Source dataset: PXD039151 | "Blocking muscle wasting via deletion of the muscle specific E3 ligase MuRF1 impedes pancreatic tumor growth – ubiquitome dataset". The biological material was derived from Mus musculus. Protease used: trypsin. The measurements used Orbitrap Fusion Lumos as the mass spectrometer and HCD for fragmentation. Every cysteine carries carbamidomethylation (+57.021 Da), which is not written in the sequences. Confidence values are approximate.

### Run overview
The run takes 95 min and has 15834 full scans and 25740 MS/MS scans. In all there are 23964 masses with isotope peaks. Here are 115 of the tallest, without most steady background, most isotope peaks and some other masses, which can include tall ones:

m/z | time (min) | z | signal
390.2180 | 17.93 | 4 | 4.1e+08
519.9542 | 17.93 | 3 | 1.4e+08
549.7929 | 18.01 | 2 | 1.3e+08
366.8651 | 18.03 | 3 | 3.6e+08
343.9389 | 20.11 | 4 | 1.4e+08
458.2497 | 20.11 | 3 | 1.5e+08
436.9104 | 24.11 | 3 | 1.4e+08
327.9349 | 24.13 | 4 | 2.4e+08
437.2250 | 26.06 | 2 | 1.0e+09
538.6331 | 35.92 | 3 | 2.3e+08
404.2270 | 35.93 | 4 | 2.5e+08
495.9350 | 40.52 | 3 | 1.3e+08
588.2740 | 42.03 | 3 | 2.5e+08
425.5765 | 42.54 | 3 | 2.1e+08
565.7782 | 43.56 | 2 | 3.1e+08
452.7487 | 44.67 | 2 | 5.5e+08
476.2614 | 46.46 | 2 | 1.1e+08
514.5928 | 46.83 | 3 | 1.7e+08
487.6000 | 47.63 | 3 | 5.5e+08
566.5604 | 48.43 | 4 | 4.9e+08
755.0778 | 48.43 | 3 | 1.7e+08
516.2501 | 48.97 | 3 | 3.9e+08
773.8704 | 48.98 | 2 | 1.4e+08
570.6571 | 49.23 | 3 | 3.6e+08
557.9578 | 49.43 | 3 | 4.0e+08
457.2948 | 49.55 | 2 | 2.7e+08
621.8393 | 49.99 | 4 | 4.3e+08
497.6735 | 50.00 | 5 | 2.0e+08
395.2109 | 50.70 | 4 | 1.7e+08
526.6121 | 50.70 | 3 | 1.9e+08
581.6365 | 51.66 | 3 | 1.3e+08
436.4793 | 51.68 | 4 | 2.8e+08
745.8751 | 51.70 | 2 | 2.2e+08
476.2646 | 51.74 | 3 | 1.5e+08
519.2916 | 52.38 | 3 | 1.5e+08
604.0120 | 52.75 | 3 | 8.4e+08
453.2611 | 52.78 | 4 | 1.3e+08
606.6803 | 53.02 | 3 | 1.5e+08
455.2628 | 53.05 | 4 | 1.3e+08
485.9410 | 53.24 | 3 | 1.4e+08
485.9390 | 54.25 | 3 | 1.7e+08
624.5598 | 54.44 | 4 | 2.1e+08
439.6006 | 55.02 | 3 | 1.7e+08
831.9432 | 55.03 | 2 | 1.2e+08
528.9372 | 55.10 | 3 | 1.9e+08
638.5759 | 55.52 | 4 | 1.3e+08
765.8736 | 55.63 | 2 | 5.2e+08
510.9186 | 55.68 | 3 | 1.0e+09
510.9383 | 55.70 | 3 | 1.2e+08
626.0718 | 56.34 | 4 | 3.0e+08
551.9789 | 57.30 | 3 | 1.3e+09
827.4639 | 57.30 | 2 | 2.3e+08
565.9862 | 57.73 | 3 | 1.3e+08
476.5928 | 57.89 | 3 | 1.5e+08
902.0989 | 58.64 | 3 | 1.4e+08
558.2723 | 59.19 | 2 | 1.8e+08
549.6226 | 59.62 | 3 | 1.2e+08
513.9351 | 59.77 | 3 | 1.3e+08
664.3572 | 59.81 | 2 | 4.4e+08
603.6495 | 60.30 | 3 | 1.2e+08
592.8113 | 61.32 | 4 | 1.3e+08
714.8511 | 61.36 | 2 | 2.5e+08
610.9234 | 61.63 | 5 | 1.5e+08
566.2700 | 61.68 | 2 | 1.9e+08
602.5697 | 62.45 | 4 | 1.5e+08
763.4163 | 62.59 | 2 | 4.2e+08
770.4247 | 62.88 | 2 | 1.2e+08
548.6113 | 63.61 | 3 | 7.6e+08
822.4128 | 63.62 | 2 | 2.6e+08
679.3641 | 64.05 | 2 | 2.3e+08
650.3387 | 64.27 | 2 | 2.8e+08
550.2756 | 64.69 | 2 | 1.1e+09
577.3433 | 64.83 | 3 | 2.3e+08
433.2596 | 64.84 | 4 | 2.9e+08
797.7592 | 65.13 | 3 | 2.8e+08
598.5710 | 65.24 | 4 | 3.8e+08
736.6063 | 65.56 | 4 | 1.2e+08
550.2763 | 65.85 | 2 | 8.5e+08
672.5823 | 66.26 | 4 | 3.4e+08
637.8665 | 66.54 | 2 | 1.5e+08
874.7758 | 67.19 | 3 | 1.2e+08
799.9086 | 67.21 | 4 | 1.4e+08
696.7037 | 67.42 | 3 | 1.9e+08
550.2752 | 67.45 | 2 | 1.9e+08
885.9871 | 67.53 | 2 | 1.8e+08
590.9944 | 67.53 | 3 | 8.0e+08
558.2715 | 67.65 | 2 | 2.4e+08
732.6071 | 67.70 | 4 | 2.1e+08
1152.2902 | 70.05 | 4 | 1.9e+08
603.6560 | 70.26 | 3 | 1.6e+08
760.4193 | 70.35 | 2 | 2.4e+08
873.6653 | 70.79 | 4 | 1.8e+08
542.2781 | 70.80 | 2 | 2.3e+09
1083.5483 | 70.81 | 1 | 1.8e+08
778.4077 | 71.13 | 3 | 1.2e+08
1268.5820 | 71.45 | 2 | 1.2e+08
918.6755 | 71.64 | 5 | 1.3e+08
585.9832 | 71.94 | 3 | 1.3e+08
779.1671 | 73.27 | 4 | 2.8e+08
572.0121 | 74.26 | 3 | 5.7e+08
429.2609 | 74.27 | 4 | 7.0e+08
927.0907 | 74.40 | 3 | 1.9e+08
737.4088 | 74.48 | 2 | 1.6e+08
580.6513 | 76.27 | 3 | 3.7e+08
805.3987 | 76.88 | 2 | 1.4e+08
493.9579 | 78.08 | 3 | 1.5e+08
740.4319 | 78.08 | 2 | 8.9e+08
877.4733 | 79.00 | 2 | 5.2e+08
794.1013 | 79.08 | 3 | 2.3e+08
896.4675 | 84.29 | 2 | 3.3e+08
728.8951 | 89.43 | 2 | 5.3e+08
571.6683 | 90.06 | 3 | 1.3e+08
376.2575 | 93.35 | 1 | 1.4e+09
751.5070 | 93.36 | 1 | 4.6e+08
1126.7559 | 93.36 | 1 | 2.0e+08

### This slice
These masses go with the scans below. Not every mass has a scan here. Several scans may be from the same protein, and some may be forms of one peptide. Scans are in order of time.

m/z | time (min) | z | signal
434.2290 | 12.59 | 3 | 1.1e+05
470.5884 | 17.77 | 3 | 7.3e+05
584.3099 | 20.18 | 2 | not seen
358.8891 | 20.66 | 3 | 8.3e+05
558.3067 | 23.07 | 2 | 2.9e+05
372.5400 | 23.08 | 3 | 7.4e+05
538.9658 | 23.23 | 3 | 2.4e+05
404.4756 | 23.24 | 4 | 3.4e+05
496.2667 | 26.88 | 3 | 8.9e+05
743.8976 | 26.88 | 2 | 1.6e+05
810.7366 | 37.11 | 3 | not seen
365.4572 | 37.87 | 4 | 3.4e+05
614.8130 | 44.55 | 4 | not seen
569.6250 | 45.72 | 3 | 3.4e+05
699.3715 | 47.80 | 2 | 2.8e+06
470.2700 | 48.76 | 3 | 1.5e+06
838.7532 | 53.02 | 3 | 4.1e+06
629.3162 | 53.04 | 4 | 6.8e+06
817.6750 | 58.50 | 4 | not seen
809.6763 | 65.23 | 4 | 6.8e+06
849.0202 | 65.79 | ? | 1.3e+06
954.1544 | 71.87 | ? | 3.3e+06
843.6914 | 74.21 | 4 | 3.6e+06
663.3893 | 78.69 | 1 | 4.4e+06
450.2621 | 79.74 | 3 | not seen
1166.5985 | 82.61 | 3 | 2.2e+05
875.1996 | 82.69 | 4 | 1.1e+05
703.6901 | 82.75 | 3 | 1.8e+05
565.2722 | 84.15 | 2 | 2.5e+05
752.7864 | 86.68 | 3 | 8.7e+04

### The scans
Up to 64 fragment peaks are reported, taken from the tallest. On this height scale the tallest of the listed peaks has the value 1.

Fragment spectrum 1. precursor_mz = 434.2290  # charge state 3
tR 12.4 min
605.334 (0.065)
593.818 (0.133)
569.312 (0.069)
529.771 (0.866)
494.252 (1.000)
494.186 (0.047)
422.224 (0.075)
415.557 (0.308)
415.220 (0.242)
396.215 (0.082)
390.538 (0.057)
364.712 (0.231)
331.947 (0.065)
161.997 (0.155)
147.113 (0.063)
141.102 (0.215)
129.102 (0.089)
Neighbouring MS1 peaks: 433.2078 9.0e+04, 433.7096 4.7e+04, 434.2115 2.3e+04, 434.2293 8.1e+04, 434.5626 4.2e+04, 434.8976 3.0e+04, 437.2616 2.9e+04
Peaks accounted for: 364.712 [y7^2] | 422.224 [y8^2] | 494.252 [y10^2] | 529.771 [y11^2] | 569.312 [y5-17]
Sequence: K(+114.04)AGSDAAASRPR [0.90]
From: Large ribosomal subunit protein eL6 (Rpl6, P47911)

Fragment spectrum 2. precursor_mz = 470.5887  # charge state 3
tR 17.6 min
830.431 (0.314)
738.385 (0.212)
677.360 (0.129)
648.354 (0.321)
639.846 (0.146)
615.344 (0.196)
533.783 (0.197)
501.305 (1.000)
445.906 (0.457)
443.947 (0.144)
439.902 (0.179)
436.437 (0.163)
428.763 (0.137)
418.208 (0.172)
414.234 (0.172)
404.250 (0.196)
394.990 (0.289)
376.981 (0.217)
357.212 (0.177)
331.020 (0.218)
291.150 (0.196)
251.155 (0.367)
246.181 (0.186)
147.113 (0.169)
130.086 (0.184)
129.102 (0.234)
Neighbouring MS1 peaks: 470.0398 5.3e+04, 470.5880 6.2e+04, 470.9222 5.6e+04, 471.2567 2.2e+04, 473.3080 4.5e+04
Peaks accounted for: 147.113 [y1] | 246.181 [y2] | 404.250 [y4] | 501.305 [y5] | 251.155 [y5^2] | 615.344 [y6] | 830.431 [y8] | 533.783 [y10^2] | 129.102 [y1-18] | 130.086 [y1-17]
Sequence: K(+114.04)THVTNNPGTVK [0.99]
From: PDZ and LIM domain 5 (Pdlim5, Q9CRA2)

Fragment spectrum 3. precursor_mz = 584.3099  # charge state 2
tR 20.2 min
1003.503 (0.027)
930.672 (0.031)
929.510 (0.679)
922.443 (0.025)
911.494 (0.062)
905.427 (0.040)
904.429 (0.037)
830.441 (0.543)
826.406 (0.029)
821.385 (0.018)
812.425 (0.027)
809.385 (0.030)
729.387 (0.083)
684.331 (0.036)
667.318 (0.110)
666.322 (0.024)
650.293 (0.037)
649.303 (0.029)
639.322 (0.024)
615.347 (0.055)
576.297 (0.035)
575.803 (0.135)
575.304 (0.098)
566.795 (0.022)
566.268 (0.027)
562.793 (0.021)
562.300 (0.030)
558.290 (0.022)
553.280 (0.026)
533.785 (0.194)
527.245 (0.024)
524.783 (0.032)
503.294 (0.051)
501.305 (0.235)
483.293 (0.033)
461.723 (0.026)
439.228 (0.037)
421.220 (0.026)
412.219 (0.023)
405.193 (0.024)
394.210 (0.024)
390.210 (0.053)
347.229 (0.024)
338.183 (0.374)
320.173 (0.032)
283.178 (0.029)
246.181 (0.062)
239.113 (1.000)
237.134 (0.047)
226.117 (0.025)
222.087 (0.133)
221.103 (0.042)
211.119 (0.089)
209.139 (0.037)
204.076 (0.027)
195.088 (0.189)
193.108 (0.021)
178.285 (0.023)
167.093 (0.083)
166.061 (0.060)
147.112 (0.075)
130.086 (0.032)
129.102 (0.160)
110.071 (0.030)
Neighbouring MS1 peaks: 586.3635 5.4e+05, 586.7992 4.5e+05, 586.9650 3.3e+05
Compared with scan 2, this peptide measures about 242.14 Da lighter. Recurring here: that scan's y1, y2, y5, y6, y8 and y10^2.
Peaks accounted for: 147.112 [y1] | 246.181 [y2] | 347.229 [y3] | 501.305 [y5] | 615.347 [y6] | 729.387 [y7] | 830.441 [y8] | 929.510 [y9] | 533.785 [y10^2] | 239.113 [b2] | 338.183 [b3] | 439.228 [b4] | 553.280 [b5] | 667.318 [b6] | 821.385 [b8] | 922.443 [b9] | 461.723 [b9^2] | 129.102 [y1-18] | 130.086 [y1-17] | 483.293 [y5-18] | 812.425 [y8-18] | 911.494 [y9-18] | 524.783 [y10-18^2] | 221.103 [b2-18] | 320.173 [b3-18] | 421.220 [b4-18] | 649.303 [b6-18] | 650.293 [b6-17] | 904.429 [b9-18] | 905.427 [b9-17] | 1003.503 [b10-18] | 211.119 [a2] | 639.322 [a6] | 575.304 [precursor-18^2] | 575.803 [precursor-17^2] | 209.139 [internal HV-28] | 237.134 [internal HV] | 110.071 [H immonium]
Sequence: THVTNNPGTVK [0.99]
From: PDZ and LIM domain 5 (Pdlim5, Q9CRA2)

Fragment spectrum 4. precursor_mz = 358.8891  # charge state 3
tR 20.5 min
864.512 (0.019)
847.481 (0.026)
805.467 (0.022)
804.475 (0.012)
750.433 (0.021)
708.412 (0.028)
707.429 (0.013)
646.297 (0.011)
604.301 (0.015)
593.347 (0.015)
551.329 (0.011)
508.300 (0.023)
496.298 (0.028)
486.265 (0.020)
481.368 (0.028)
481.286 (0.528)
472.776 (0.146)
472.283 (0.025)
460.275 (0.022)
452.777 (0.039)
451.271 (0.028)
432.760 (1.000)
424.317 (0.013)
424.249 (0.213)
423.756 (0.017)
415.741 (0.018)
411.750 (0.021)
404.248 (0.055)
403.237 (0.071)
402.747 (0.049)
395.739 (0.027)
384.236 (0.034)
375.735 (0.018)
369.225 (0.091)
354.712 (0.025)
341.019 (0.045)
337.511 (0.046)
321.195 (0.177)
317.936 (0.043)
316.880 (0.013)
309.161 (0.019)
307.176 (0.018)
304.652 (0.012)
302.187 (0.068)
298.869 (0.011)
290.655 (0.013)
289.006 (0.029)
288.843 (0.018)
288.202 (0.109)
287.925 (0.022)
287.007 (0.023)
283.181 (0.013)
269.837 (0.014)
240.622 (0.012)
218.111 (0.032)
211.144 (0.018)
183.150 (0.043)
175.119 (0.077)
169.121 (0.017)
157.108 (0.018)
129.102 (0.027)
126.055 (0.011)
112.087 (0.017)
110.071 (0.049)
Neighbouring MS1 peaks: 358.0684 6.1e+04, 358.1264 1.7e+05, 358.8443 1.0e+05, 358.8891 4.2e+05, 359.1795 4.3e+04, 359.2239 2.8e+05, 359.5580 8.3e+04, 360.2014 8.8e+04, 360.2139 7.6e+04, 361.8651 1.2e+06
Peaks accounted for: 175.119 [y1] | 369.225 [y3] | 384.236 [y5^2] | 864.512 [y6] | 432.760 [y6^2] | 288.843 [y6^3] | 481.286 [y7^2] | 321.195 [y7^3] | 211.144 [b2] | 157.108 [y1-18] | 508.300 [y4-17] | 750.433 [y5-17] | 847.481 [y6-17] | 424.249 [y6-17^2] | 472.776 [y7-17^2] | 183.150 [a2] | 496.298 [internal PK(+114.04)R] | 593.347 [internal PPK(+114.04)R] | 112.087 [R-17 immonium]
Sequence: IPPK(+114.04)RPPR [0.99]
From: PDZ and LIM domain 5 (Pdlim5, Q9CRA2)

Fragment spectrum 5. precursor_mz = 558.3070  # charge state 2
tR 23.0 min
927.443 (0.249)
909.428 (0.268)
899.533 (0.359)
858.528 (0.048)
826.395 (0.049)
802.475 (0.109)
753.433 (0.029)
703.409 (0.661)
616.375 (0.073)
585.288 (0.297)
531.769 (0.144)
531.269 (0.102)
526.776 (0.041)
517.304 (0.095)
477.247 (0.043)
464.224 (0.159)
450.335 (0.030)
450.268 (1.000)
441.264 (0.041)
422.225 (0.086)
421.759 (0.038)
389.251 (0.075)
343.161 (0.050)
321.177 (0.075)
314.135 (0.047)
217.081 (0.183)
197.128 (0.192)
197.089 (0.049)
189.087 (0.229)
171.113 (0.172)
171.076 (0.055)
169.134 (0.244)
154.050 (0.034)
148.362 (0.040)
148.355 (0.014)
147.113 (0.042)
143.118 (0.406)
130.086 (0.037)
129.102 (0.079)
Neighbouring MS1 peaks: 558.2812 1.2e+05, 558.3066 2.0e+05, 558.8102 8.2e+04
Peaks accounted for: 147.113 [y1] | 389.251 [y2] | 517.304 [y3] | 616.375 [y4] | 703.409 [y5] | 802.475 [y6] | 899.533 [y7] | 450.268 [y7^2] | 217.081 [b2] | 314.135 [b3] | 129.102 [y1-18] | 130.086 [y1-17] | 441.264 [y7-18^2] | 189.087 [a2] | 169.134 [internal PV-28] | 197.128 [internal PV]
Sequence: SEPVSVQK(+114.04)K [0.99]
From: PDZ and LIM domain 5 (Pdlim5, Q9CRA2)

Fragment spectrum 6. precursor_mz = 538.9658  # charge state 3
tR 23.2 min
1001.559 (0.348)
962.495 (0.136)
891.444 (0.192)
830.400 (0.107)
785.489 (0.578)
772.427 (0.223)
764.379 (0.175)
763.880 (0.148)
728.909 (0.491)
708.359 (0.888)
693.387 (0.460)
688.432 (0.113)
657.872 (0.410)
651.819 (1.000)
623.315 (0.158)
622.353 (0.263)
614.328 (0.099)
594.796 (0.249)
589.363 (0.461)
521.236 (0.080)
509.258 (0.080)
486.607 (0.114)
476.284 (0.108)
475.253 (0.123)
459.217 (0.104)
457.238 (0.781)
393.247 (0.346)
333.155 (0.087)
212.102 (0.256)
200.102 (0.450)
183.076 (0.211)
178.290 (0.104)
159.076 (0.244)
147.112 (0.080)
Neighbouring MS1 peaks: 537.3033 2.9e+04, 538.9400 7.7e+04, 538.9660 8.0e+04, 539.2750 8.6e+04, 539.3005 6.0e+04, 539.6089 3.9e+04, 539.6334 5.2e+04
Peaks accounted for: 147.112 [y1] | 589.363 [y5] | 688.432 [y6] | 785.489 [y7] | 393.247 [y7^2] | 1001.559 [y9] | 622.353 [y10^2] | 657.872 [y11^2] | 693.387 [y12^2] | 728.909 [y13^2] | 772.427 [y14^2] | 159.076 [b2] | 614.328 [b6] | 830.400 [b8] | 212.102 [b3-18] | 459.217 [internal K(+114.04)SE]
Sequence: ASAAAK(+114.04)SEPVSVQKK [0.99]
From: PDZ and LIM domain 5 (Pdlim5, Q9CRA2)

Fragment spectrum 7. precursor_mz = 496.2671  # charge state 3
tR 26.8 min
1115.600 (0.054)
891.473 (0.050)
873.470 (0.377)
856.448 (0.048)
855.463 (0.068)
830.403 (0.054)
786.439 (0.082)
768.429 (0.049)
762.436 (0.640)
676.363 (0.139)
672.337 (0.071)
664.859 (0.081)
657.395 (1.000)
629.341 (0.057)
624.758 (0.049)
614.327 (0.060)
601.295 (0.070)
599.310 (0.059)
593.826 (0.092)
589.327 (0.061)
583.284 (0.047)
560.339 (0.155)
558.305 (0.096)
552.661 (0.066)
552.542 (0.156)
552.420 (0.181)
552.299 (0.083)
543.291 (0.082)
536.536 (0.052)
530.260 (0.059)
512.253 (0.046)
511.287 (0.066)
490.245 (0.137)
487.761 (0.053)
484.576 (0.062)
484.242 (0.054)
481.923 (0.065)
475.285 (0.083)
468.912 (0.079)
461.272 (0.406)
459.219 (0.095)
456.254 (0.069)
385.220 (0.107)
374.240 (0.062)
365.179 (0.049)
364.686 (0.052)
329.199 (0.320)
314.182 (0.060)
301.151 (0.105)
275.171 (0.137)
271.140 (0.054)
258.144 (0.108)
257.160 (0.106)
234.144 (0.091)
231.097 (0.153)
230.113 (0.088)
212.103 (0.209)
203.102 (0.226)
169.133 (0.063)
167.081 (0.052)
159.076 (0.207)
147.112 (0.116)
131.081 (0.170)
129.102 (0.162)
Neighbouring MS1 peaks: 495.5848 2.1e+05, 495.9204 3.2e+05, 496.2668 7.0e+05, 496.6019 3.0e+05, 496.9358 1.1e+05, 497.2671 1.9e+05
Relative to scan 6, this peptide measures about 128.10 Da lighter. The peaks in common include that scan's b2, b6, b8 and y1. Shifted by that mass, divided by the ion's charge: scan 6's y5 to 461.272 (y4 here), y6 to 560.339 (y5 here), y7 to 657.395 (y6 here), y7^2 to 329.199 (y6^2 here), y9 to 873.470 (y8 here).
Peaks accounted for: 147.112 [y1] | 275.171 [y2] | 374.240 [y3] | 461.272 [y4] | 560.339 [y5] | 657.395 [y6] | 329.199 [y6^2] | 786.439 [y7] | 873.470 [y8] | 1115.600 [y9] | 558.305 [y9^2] | 593.826 [y10^2] | 629.341 [y11^2] | 664.859 [y12^2] | 159.076 [b2] | 230.113 [b3] | 301.151 [b4] | 614.327 [b6] | 830.403 [b8] | 129.102 [y1-18] | 257.160 [y2-18] | 258.144 [y2-17] | 768.429 [y7-18] | 855.463 [y8-18] | 856.448 [y8-17] | 212.103 [b3-18] | 131.081 [a2] | 314.182 [internal AK(+114.04)] | 385.220 [internal AAK(+114.04)] | 456.254 [internal AAAK(+114.04)] | 459.219 [internal K(+114.04)SE] | 511.287 [internal PVSVQ] | 530.260 [internal AK(+114.04)SE]
Sequence: ASAAAK(+114.04)SEPVSVQK [0.99]
From: PDZ and LIM domain 5 (Pdlim5, Q9CRA2)

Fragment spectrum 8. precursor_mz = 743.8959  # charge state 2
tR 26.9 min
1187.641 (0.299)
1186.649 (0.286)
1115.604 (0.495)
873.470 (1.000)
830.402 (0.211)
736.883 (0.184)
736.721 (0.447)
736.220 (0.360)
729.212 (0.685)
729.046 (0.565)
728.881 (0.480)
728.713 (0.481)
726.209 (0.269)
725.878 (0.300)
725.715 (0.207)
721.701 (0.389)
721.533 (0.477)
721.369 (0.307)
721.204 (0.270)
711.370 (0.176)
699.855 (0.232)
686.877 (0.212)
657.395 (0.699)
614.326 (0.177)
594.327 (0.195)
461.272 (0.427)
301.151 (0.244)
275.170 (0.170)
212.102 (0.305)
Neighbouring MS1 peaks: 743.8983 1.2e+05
Same neutral mass as scan 7, in a different charge state and at about the same time. The peaks in common include that scan's b4, b6, b8, y2, y4, y6, y8 and y9.
Peaks accounted for: 275.170 [y2] | 461.272 [y4] | 657.395 [y6] | 873.470 [y8] | 1115.604 [y9] | 1186.649 [y10] | 301.151 [b4] | 614.326 [b6] | 830.402 [b8] | 212.102 [b3-18]
Sequence: ASAAAK(+114.04)SEPVSVQK [0.90]
From: PDZ and LIM domain 5 (Pdlim5, Q9CRA2)

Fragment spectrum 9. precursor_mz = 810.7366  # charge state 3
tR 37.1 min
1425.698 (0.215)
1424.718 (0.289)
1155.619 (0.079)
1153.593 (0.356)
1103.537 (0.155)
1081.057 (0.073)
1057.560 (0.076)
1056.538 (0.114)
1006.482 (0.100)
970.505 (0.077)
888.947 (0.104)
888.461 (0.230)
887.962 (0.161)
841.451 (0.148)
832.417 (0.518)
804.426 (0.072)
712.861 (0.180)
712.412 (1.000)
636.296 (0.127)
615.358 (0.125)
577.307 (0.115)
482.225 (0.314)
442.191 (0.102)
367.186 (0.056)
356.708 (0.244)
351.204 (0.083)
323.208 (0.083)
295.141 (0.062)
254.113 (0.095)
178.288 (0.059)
Peaks accounted for: 615.358 [y4] | 712.412 [y5] | 356.708 [y5^2] | 841.451 [y6] | 1056.538 [y8] | 1153.593 [y9] | 577.307 [y9^2] | 1424.718 [y12] | 712.861 [y12^2] | 887.962 [y16^2] | 1006.482 [b11] | 1103.537 [b12] | 254.113 [b3-18] | 351.204 [internal PGPV] | 442.191 [internal PSQE] | 482.225 [internal PPATD] | 636.296 [internal PSQEPP] | 888.461 [y16^2 13C]
Sequence: SSPPATDPGPVPSSPSQEPPTK(+114.04)R [0.90]
From: UBX domain-containing protein 1 (Ubxn1, Q922Y1)

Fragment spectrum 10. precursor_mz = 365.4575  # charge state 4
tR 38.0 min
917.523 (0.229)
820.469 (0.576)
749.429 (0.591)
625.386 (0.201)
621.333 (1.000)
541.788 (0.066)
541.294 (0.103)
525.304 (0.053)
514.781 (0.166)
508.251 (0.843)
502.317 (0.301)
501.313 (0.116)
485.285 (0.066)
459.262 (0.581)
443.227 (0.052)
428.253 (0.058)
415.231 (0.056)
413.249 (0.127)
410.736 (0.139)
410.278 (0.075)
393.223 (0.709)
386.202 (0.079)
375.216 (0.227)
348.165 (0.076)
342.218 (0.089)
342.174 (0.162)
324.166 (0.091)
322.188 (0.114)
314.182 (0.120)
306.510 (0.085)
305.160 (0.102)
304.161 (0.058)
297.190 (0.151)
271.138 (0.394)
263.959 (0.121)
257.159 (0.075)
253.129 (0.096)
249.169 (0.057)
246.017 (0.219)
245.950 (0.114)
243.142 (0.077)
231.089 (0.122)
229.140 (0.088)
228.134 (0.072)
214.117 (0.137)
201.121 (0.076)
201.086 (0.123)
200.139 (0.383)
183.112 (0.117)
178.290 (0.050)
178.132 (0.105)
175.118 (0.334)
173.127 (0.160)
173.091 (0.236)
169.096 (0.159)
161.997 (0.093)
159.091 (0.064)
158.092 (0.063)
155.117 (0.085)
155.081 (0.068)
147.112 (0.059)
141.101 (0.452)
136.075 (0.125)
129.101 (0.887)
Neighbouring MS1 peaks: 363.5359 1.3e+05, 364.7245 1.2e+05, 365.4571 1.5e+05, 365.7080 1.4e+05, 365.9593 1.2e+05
Peaks accounted for: 175.118 [y1] | 322.188 [y2] | 393.223 [y3] | 508.251 [y4] | 621.333 [y5] | 749.429 [y6] | 375.216 [y6^2] | 820.469 [y7] | 410.736 [y7^2] | 917.523 [y8] | 459.262 [y8^2] | 306.510 [y8^3] | 413.249 [b3] | 158.092 [y1-17] | 305.160 [y2-17] | 514.781 [y9-18^2] | 141.101 [internal PA-28] | 169.096 [internal PA] | 173.091 [internal AE-28] | 200.139 [internal AK] | 201.086 [internal AE] | 297.190 [internal PAK] | 314.182 [internal K(+114.04)A] | 410.278 [internal PAKI] | 525.304 [internal PAKID]
Sequence: VK(+114.04)AEPAKIDAFR [0.99]
From: Phosphoglycerate kinase 1 (Pgk1, P09411)

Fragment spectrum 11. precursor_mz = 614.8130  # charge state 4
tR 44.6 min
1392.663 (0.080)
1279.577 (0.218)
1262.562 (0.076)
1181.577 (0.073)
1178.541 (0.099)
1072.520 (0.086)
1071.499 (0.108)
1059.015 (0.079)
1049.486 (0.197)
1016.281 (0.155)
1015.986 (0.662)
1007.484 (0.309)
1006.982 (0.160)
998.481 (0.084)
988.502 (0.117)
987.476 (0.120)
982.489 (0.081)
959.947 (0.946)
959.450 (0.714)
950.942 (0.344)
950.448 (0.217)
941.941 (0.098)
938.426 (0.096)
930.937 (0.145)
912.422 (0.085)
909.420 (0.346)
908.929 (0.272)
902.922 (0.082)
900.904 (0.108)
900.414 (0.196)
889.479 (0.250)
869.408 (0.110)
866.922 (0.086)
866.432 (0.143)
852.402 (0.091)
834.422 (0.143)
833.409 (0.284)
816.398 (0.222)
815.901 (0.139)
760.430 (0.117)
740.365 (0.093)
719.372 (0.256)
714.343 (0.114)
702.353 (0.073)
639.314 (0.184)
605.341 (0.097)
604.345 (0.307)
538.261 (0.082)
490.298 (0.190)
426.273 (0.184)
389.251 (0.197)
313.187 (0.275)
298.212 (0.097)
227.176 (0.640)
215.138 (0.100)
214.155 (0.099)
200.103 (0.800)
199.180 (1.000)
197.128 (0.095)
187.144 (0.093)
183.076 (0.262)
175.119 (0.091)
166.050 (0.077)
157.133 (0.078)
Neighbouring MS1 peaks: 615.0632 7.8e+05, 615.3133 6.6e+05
Peaks accounted for: 389.251 [y2] | 490.298 [y3] | 604.345 [y4] | 719.372 [y5] | 833.409 [y6] | 1049.486 [y8] | 1178.541 [y9] | 1279.577 [y10] | 1392.663 [y11] | 908.929 [y15^2] | 959.450 [y16^2] | 1015.986 [y17^2] | 227.176 [b2] | 298.212 [b3] | 426.273 [b4] | 702.353 [y5-17] | 816.398 [y6-17] | 1262.562 [y10-17] | 900.414 [y15-17^2] | 950.448 [y16-18^2] | 950.942 [y16-17^2] | 1006.982 [y17-18^2] | 1007.484 [y17-17^2] | 1071.499 [y18-17^2] | 199.180 [a2] | 187.144 [internal IT-28] | 197.128 [internal IT-18] | 200.103 [internal AQ] | 215.138 [internal IT] | 313.187 [internal LAQ] | 959.947 [y16^2 13C]
Sequence: ILAQITGTEHLTESENDNTK(+114.04)K [0.90] / ILAQITGTEHLTESENDNTKK(+114.04) [0.05]
The site of the modification is ambiguous.
From: PDZ and LIM domain 5 (Pdlim5, Q9CRA2)

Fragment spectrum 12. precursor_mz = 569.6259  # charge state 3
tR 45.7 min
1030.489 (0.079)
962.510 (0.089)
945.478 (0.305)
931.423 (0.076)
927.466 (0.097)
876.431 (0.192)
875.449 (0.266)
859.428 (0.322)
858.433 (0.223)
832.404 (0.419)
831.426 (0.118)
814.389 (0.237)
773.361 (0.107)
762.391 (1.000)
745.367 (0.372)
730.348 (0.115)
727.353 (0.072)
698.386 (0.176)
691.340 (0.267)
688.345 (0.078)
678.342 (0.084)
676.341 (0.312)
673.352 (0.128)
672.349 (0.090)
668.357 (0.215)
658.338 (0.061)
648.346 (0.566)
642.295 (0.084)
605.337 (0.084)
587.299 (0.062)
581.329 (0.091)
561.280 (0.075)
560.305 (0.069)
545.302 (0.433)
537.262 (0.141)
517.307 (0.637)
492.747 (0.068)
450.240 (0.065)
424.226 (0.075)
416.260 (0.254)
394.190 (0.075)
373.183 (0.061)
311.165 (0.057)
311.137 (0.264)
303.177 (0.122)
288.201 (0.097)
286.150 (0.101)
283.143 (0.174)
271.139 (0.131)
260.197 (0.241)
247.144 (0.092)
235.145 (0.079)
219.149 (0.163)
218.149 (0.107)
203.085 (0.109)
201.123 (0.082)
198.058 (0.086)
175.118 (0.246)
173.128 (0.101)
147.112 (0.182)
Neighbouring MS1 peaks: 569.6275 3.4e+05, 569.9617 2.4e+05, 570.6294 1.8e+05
Peaks accounted for: 175.118 [y1] | 303.177 [y2] | 416.260 [y3] | 517.307 [y4] | 648.346 [y5] | 762.391 [y6] | 962.510 [y8] | 587.299 [b4] | 688.345 [b5] | 745.367 [b6] | 373.183 [b6^2] | 832.404 [b7] | 945.478 [b8] | 286.150 [y2-17] | 727.353 [b6-18] | 814.389 [b7-18] | 927.466 [b8-18] | 173.128 [internal SL-28] | 201.123 [internal SL]
Sequence: IK(+114.04)ACTGSLNMTLQR [0.99]
From: PDZ and LIM domain 5 (Pdlim5, Q9CRA2)

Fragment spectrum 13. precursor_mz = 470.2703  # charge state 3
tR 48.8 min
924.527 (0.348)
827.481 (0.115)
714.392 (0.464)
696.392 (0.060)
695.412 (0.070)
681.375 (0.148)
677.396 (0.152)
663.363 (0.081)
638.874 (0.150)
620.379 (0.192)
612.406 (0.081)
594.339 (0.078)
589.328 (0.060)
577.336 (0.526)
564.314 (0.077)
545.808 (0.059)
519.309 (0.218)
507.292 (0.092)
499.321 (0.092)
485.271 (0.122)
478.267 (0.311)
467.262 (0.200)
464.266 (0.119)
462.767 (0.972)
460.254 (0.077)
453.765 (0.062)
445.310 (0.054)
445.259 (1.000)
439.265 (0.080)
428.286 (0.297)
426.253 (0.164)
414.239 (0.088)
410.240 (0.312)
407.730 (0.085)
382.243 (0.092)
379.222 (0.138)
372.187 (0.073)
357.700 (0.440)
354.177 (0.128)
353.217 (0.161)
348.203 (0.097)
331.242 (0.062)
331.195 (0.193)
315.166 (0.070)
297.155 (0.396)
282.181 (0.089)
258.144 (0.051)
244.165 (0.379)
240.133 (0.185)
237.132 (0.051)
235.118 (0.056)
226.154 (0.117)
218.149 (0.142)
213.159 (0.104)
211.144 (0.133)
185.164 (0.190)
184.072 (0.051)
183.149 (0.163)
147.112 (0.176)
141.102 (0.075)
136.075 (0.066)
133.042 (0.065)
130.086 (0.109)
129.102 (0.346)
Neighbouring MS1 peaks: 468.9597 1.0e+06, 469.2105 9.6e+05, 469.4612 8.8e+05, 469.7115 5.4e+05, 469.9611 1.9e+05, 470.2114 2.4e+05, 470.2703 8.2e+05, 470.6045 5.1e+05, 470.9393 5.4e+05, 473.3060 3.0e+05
Peaks accounted for: 147.112 [y1] | 244.165 [y2] | 331.195 [y3] | 478.267 [y4] | 577.336 [y5] | 714.392 [y6] | 357.700 [y6^2] | 827.481 [y7] | 414.239 [y7^2] | 924.527 [y8] | 462.767 [y8^2] | 519.309 [y9^2] | 372.187 [b2] | 485.271 [b3] | 695.412 [b5] | 348.203 [b5^2] | 129.102 [y1-18] | 130.086 [y1-17] | 226.154 [y2-18] | 460.254 [y4-18] | 453.765 [y8-18^2] | 354.177 [b2-18] | 467.262 [b3-18] | 564.314 [b4-18] | 677.396 [b5-18] | 407.730 [b6-18^2] | 464.266 [precursor-18^3] | 183.149 [internal IP-28] | 211.144 [internal IP] | 237.132 [internal HV] | 594.339 [internal PLHVF] | 681.375 [internal PLHVFS]
Sequence: EK(+114.04)IPLHVFSPK [0.99]
From: PDZ and LIM domain 5 (Pdlim5, Q9CRA2)

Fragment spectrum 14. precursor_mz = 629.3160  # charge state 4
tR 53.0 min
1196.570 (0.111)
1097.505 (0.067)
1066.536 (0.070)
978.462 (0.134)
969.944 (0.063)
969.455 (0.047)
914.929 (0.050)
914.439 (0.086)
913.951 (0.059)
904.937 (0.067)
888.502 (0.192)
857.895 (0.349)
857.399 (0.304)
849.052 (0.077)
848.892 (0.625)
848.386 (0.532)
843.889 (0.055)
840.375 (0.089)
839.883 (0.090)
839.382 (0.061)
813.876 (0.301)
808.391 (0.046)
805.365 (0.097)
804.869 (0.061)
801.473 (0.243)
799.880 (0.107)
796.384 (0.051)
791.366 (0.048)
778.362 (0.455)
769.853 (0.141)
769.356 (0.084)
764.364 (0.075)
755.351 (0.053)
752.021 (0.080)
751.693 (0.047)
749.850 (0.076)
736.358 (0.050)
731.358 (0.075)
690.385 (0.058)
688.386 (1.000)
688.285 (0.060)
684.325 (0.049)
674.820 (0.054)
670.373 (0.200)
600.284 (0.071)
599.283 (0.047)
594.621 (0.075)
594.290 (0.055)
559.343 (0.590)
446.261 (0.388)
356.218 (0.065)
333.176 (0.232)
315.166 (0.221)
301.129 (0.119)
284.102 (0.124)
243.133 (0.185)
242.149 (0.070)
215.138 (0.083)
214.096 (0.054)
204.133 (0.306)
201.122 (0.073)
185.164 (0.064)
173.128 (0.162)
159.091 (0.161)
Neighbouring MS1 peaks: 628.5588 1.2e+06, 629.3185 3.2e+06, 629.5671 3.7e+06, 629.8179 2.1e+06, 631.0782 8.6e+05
Peaks accounted for: 204.133 [y2] | 333.176 [y3] | 446.261 [y4] | 559.343 [y5] | 688.386 [y6] | 801.473 [y7] | 888.502 [y8] | 301.129 [b2] | 1097.505 [b9] | 1196.570 [b10] | 749.850 [b14^2] | 778.362 [b15^2] | 813.876 [b16^2] | 857.399 [b17^2] | 913.951 [b18^2] | 978.462 [b19^2] | 315.166 [y3-18] | 670.373 [y6-18] | 284.102 [b2-17] | 684.325 [b12-17^2] | 769.356 [b15-18^2] | 769.853 [b15-17^2] | 804.869 [b16-18^2] | 805.365 [b16-17^2] | 848.386 [b17-18^2] | 848.892 [b17-17^2] | 904.937 [b18-18^2] | 969.455 [b19-18^2] | 969.944 [b19-17^2] | 173.128 [internal SL-28] | 201.122 [internal SL] | 215.138 [internal LE-28] | 243.133 [internal LE] | 356.218 [internal LEL] | 159.091 [W immonium] | 857.895 [b17^2 13C]
Sequence: WNTEDKVSHVSTGGGASLELLEGK [0.99]
From: Phosphoglycerate kinase 1 (Pgk1, P09411)

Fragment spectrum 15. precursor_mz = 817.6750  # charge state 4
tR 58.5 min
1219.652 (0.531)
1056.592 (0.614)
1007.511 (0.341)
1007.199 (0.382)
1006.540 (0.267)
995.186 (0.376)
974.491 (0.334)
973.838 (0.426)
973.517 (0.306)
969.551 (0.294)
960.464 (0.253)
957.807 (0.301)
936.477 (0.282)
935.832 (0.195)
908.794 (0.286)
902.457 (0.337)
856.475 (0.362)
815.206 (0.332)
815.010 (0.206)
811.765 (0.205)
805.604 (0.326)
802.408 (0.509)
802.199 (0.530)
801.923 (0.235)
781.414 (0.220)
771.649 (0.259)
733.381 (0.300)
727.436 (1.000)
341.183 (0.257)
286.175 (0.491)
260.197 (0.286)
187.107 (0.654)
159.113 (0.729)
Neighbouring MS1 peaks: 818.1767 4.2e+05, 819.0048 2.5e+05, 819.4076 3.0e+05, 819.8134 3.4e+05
Peaks accounted for: 260.197 [y2] | 727.436 [y7] | 856.475 [y8] | 969.551 [y9] | 1056.592 [y10] | 1219.652 [y11] | 902.457 [y16^2] | 187.107 [b2] | 286.175 [b3] | 781.414 [b15^2] | 159.113 [a2] | 341.183 [internal PDK]
Sequence: SVVLM(+15.99)SHLGRPDGVPM(+15.99)PDKYSLEPVAAELK [0.90]
From: Phosphoglycerate kinase 1 (Pgk1, P09411)

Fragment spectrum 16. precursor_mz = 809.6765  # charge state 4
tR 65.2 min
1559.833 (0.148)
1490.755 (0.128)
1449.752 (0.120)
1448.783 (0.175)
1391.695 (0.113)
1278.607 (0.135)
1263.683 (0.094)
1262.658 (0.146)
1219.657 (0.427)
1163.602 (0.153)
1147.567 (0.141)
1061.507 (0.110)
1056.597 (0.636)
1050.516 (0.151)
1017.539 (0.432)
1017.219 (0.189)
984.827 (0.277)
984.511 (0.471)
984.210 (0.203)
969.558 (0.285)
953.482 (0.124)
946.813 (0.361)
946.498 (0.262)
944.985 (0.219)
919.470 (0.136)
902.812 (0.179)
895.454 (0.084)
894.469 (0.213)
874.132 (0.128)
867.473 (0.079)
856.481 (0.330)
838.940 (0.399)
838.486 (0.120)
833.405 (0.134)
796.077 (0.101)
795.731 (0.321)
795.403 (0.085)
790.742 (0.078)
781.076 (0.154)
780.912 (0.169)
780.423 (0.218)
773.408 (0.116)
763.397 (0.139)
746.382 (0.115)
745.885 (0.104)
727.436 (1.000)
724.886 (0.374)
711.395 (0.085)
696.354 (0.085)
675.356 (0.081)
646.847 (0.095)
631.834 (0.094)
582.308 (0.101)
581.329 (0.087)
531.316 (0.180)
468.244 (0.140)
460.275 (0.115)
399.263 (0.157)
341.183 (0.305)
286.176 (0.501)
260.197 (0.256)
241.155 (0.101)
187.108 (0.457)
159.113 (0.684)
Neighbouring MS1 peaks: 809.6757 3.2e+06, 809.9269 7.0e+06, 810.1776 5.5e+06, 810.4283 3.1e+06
Relative to scan 15, the neutral mass is about 31.99 Da lighter. Shared peaks include scan 15's b2, b3, y2, y7, y8, y9, y10 and y11.
Peaks accounted for: 260.197 [y2] | 460.275 [y4] | 531.316 [y5] | 727.436 [y7] | 856.481 [y8] | 969.558 [y9] | 1056.597 [y10] | 1219.657 [y11] | 1559.833 [y14] | 780.423 [y14^2] | 894.469 [y16^2] | 902.812 [y25^3] | 946.498 [y26^3] | 1017.219 [y28^3] | 187.108 [b2] | 286.176 [b3] | 399.263 [b4] | 867.473 [b8] | 646.847 [b12^2] | 675.356 [b13^2] | 1448.783 [b14] | 724.886 [b14^2] | 773.408 [b15^2] | 838.940 [b16^2] | 944.985 [b18^2] | 159.113 [a2] | 341.183 [internal PDK] | 468.244 [internal PVAAE] | 581.329 [internal PVAAEL]
Sequence: SVVLMSHLGRPDGVPMPDKYSLEPVAAELK [0.99]
From: Phosphoglycerate kinase 1 (Pgk1, P09411)

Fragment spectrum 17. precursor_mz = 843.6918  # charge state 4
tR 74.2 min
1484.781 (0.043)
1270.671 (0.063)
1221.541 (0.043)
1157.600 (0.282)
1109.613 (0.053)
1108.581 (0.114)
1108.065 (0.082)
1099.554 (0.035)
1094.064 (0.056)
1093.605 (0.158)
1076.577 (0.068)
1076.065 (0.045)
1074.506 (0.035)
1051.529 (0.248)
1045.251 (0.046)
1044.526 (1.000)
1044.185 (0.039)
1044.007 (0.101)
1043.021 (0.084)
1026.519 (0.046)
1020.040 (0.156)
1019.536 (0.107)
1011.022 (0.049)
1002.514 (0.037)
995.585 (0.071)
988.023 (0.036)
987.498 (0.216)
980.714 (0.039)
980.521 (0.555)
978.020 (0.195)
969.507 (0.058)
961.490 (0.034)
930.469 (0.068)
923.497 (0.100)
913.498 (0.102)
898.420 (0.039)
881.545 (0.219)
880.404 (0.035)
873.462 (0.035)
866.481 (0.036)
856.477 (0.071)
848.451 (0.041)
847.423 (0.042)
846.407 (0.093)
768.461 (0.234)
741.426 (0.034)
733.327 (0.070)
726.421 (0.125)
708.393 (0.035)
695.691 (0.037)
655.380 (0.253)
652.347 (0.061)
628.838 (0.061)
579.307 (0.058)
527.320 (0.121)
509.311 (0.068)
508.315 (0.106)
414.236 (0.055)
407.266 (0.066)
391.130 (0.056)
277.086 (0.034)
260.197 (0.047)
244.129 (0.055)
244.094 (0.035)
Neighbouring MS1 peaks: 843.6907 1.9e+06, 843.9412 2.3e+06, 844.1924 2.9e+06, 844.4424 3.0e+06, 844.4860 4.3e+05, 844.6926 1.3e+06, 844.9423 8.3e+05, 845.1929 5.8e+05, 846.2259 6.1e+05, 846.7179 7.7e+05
Peaks accounted for: 260.197 [y2] | 407.266 [y3] | 508.315 [y4] | 726.421 [y6] | 873.462 [y7] | 930.469 [y8] | 987.498 [y9] | 1044.526 [y10] | 1157.600 [y11] | 579.307 [y11^2] | 1270.671 [y12] | 414.236 [b4] | 527.320 [b5] | 655.380 [b6] | 768.461 [b7] | 881.545 [b8] | 995.585 [b9] | 1109.613 [b10] | 1051.529 [b18^2] | 1108.065 [b19^2] | 866.481 [y8-64] | 923.497 [y9-64] | 980.521 [y10-64] | 1026.519 [y10-18] | 1093.605 [y11-64] | 509.311 [b5-18] | 1043.021 [b18-17^2] | 1099.554 [b19-17^2] | 244.094 [internal NE] | 244.129 [internal DK]
Sequence: VADKIQLINNM(+31.99)LDKVNEMIIGGGM(+15.99)AFTFLK [0.60] / VADKIQLINNMLDKVNEM(+31.99)IIGGGM(+15.99)AFTFLK [0.25]
The site of the modification is ambiguous.
From: Phosphoglycerate kinase 1 (Pgk1, P09411)

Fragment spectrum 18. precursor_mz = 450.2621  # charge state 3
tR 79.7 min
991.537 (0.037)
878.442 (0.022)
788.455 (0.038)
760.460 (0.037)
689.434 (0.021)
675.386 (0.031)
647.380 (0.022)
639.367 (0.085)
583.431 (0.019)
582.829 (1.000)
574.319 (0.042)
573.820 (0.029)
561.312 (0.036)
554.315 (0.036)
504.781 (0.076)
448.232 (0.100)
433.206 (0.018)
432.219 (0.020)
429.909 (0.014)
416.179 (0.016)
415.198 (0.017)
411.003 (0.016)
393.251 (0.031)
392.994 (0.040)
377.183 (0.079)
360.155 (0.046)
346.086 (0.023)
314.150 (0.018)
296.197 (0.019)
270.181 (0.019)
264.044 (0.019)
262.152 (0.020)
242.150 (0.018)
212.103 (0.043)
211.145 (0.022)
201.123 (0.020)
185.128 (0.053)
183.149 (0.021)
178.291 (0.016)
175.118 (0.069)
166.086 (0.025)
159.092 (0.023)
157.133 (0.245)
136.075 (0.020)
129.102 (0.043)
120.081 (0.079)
Peaks accounted for: 175.118 [y1] | 262.152 [y2] | 448.232 [y3] | 561.312 [y4] | 582.829 [y9^2] | 639.367 [y10^2] | 185.128 [b2] | 788.455 [b7] | 573.820 [y9-18^2] | 574.319 [y9-17^2] | 296.197 [b3-17] | 157.133 [a2] | 120.081 [F immonium] | 159.092 [W immonium]
Sequence: ALKNLTFLWSR [0.99]
From: Cyclic nucleotide-binding domain-containing protein (A0AAQ4VMQ6)

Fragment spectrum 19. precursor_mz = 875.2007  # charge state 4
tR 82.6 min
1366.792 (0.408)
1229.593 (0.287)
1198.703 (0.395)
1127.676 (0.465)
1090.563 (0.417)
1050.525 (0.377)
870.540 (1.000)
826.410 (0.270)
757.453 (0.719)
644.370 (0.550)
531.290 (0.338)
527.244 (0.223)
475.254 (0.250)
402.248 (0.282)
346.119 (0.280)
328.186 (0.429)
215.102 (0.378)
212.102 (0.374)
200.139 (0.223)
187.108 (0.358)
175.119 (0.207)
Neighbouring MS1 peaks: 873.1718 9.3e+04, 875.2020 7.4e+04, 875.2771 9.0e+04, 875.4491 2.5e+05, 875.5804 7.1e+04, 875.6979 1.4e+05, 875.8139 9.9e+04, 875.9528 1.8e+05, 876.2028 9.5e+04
Peaks accounted for: 175.119 [y1] | 402.248 [y3] | 531.290 [y4] | 644.370 [y5] | 757.453 [y6] | 870.540 [y7] | 1127.676 [y10] | 1198.703 [y11] | 1366.792 [y13] | 215.102 [b2] | 328.186 [b3] | 475.254 [b4] | 1090.563 [b9] | 187.108 [a2] | 212.102 [internal NP] | 346.119 [internal NAC]
Sequence: DVLFLKDCVGPEVENACANPAAGTVILLENLR [0.90]
From: Phosphoglycerate kinase 1 (Pgk1, P09411)

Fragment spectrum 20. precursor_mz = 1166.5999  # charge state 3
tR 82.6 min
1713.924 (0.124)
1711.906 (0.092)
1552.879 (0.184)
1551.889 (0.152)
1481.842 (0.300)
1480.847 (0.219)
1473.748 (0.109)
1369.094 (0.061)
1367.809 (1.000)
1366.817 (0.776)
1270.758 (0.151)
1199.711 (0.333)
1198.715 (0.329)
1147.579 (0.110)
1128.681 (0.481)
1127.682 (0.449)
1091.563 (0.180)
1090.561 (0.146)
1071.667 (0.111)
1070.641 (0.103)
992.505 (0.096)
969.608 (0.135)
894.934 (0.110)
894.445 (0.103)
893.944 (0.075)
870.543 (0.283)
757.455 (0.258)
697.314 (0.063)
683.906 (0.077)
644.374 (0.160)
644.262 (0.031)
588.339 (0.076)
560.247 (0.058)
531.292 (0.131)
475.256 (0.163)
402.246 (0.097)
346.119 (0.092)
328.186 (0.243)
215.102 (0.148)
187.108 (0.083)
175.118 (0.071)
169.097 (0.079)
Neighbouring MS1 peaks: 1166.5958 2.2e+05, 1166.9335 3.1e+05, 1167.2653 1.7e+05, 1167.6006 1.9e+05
The same neutral mass as scan 19, at another charge and at about the same time. The peaks in common include that scan's y3, y4, y5, y6, y7, y10, y11 and y13.
Peaks accounted for: 175.118 [y1] | 402.246 [y3] | 531.292 [y4] | 644.374 [y5] | 757.455 [y6] | 870.543 [y7] | 969.608 [y8] | 1070.641 [y9] | 1127.682 [y10] | 1198.715 [y11] | 1366.817 [y13] | 683.906 [y13^2] | 1480.847 [y14] | 1551.889 [y15] | 1711.906 [y16] | 215.102 [b2] | 328.186 [b3] | 475.256 [b4] | 588.339 [b5] | 1090.561 [b9] | 1147.579 [b10] | 893.944 [b16^2] | 187.108 [a2] | 169.097 [internal PA] | 346.119 [internal NAC] | 894.445 [b16^2 13C] | 1091.563 [b9 13C] | 1128.681 [y10 13C] | 1199.711 [y11 13C] | 1367.809 [y13 13C] | 1481.842 [y14 13C] | 1552.879 [y15 13C]
Sequence: DVLFLKDCVGPEVENACANPAAGTVILLENLR [0.99]
From: Phosphoglycerate kinase 1 (Pgk1, P09411)

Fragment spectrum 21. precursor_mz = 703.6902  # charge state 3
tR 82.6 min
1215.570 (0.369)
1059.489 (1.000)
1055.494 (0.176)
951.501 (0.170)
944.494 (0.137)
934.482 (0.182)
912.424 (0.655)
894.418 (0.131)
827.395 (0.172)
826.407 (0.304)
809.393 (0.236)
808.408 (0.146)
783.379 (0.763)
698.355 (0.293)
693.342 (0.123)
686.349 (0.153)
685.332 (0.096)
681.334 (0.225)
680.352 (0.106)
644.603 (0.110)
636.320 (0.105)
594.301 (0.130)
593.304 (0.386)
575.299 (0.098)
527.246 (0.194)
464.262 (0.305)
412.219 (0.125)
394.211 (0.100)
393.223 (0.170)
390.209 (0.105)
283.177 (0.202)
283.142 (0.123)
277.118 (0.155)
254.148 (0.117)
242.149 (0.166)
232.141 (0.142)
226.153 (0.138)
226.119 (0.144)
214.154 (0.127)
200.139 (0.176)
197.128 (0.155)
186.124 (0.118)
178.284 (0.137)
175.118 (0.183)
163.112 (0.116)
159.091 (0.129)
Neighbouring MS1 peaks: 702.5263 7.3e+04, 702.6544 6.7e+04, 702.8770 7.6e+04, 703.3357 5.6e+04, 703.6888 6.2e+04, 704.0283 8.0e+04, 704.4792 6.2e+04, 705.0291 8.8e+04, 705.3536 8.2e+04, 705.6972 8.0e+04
Peaks accounted for: 175.118 [y1] | 393.223 [y3] | 464.262 [y4] | 593.304 [y5] | 783.379 [y6] | 912.424 [y7] | 1059.489 [y8] | 1215.570 [y10] | 242.149 [b2] | 698.355 [b6] | 951.501 [b9] | 575.299 [y5-18] | 894.418 [y7-18] | 680.352 [b6-18] | 681.334 [b6-17] | 934.482 [b9-17] | 214.154 [a2] | 197.128 [internal PV] | 254.148 [internal GPV] | 277.118 [internal FE] | 159.091 [W immonium]
Sequence: QIVWNGPVGVFEW(+3.99)EAFAR [0.90]
From: Phosphoglycerate kinase 1 (Pgk1, P09411)

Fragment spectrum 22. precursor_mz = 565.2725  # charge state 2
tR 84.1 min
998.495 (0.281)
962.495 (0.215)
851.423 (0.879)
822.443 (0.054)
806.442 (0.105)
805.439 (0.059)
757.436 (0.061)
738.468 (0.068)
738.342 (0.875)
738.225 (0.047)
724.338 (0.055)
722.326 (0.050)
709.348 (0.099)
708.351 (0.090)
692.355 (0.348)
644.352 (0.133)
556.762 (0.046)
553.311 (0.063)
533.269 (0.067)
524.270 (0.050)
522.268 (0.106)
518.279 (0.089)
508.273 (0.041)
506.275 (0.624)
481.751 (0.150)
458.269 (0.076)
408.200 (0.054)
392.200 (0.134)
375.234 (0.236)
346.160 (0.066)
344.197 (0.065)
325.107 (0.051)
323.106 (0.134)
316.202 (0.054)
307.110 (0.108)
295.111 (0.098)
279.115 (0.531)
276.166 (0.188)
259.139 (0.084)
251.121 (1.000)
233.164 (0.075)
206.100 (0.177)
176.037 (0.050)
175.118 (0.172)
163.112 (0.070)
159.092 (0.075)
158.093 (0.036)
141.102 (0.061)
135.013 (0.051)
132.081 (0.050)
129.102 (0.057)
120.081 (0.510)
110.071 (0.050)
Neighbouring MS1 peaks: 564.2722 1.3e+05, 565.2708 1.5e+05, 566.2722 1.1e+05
Peaks accounted for: none
Sequence: unknown

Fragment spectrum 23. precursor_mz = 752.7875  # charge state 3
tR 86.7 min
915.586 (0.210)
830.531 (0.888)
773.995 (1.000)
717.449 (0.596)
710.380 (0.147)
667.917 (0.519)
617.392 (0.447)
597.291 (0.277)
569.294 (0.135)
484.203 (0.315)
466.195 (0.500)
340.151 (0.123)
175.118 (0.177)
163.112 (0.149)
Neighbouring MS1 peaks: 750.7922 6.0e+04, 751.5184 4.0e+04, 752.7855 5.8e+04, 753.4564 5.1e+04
Peaks accounted for: 175.118 [y1] | 617.392 [y11^2] | 667.917 [y12^2] | 717.449 [y13^2] | 773.995 [y14^2] | 830.531 [y15^2] | 915.586 [y17^2] | 340.151 [b3] | 484.203 [b5] | 597.291 [b6] | 710.380 [b7] | 466.195 [b5-18] | 569.294 [a6]
Sequence: (-17.03)-QLDSGLLLVTGPLVINRVPLR [0.90]
From: Large ribosomal subunit protein eL6 (Rpl6, P47911)

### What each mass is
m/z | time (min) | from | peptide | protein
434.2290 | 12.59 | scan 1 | K(+114.04)AGSDAAASRPR | Rpl6
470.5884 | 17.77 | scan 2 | K(+114.04)THVTNNPGTVK | Pdlim5
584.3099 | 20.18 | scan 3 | THVTNNPGTVK | Pdlim5
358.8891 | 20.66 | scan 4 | IPPK(+114.04)RPPR | Pdlim5
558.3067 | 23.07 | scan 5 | SEPVSVQK(+114.04)K | Pdlim5
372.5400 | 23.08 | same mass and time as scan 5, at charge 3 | SEPVSVQK(+114.04)K | Pdlim5
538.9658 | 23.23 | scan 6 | ASAAAK(+114.04)SEPVSVQKK | Pdlim5
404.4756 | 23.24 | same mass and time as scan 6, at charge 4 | ASAAAK(+114.04)SEPVSVQKK | Pdlim5
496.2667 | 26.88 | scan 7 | ASAAAK(+114.04)SEPVSVQK | Pdlim5
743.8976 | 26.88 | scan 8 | ASAAAK(+114.04)SEPVSVQK | Pdlim5
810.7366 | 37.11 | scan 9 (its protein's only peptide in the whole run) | SSPPATDPGPVPSSPSQEPPTK(+114.04)R | Ubxn1 (rests on one peptide)
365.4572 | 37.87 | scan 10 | VK(+114.04)AEPAKIDAFR | Pgk1
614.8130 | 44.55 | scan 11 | ILAQITGTEHLTESENDNTK(+114.04)K (site uncertain) | Pdlim5
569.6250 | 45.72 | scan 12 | IK(+114.04)ACTGSLNMTLQR | Pdlim5
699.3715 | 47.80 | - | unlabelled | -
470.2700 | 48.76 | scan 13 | EK(+114.04)IPLHVFSPK | Pdlim5
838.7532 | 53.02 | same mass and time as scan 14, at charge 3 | WNTEDKVSHVSTGGGASLELLEGK | Pgk1
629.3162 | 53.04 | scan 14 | WNTEDKVSHVSTGGGASLELLEGK | Pgk1
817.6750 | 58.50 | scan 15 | SVVLM(+15.99)SHLGRPDGVPM(+15.99)PDKYSLEPVAAELK | Pgk1
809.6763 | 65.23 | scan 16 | SVVLMSHLGRPDGVPMPDKYSLEPVAAELK | Pgk1
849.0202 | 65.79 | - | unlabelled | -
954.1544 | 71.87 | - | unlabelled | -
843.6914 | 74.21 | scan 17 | VADKIQLINNM(+31.99)LDKVNEMIIGGGM(+15.99)AFTFLK (site uncertain) | Pgk1
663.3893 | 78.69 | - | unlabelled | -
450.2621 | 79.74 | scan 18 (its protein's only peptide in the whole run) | ALKNLTFLWSR | Cyclic nucleotide-binding domain-containing protein (A0AAQ4VMQ6) (rests on one peptide)
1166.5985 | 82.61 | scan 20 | DVLFLKDCVGPEVENACANPAAGTVILLENLR | Pgk1
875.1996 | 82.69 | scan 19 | DVLFLKDCVGPEVENACANPAAGTVILLENLR | Pgk1
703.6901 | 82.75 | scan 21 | QIVWNGPVGVFEW(+3.99)EAFAR | Pgk1
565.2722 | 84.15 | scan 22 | unlabelled | -
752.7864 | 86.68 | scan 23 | (-17.03)-QLDSGLLLVTGPLVINRVPLR | Rpl6

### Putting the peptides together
- Scans 1 and 23: 2 peptides of Large ribosomal subunit protein eL6 (Rpl6, P47911). These scans cover residues 18-29 and 175-195 of its 296 residues.
- Scans 2, 3, 4, 5, 6, 7, 8, 11, 12 and 13: 9 peptides of PDZ and LIM domain 5 (Pdlim5, Q9CRA2). These scans cover residues 70-117, 162-182 and 185-195 of its 214 residues.
- Scans 10, 14, 15, 16, 17, 19, 20 and 21: 6 peptides of Phosphoglycerate kinase 1 (Pgk1, P09411). These scans cover residues 57-86, 92-123, 140-151, 217-246, 333-350 and 383-406 of its 417 residues.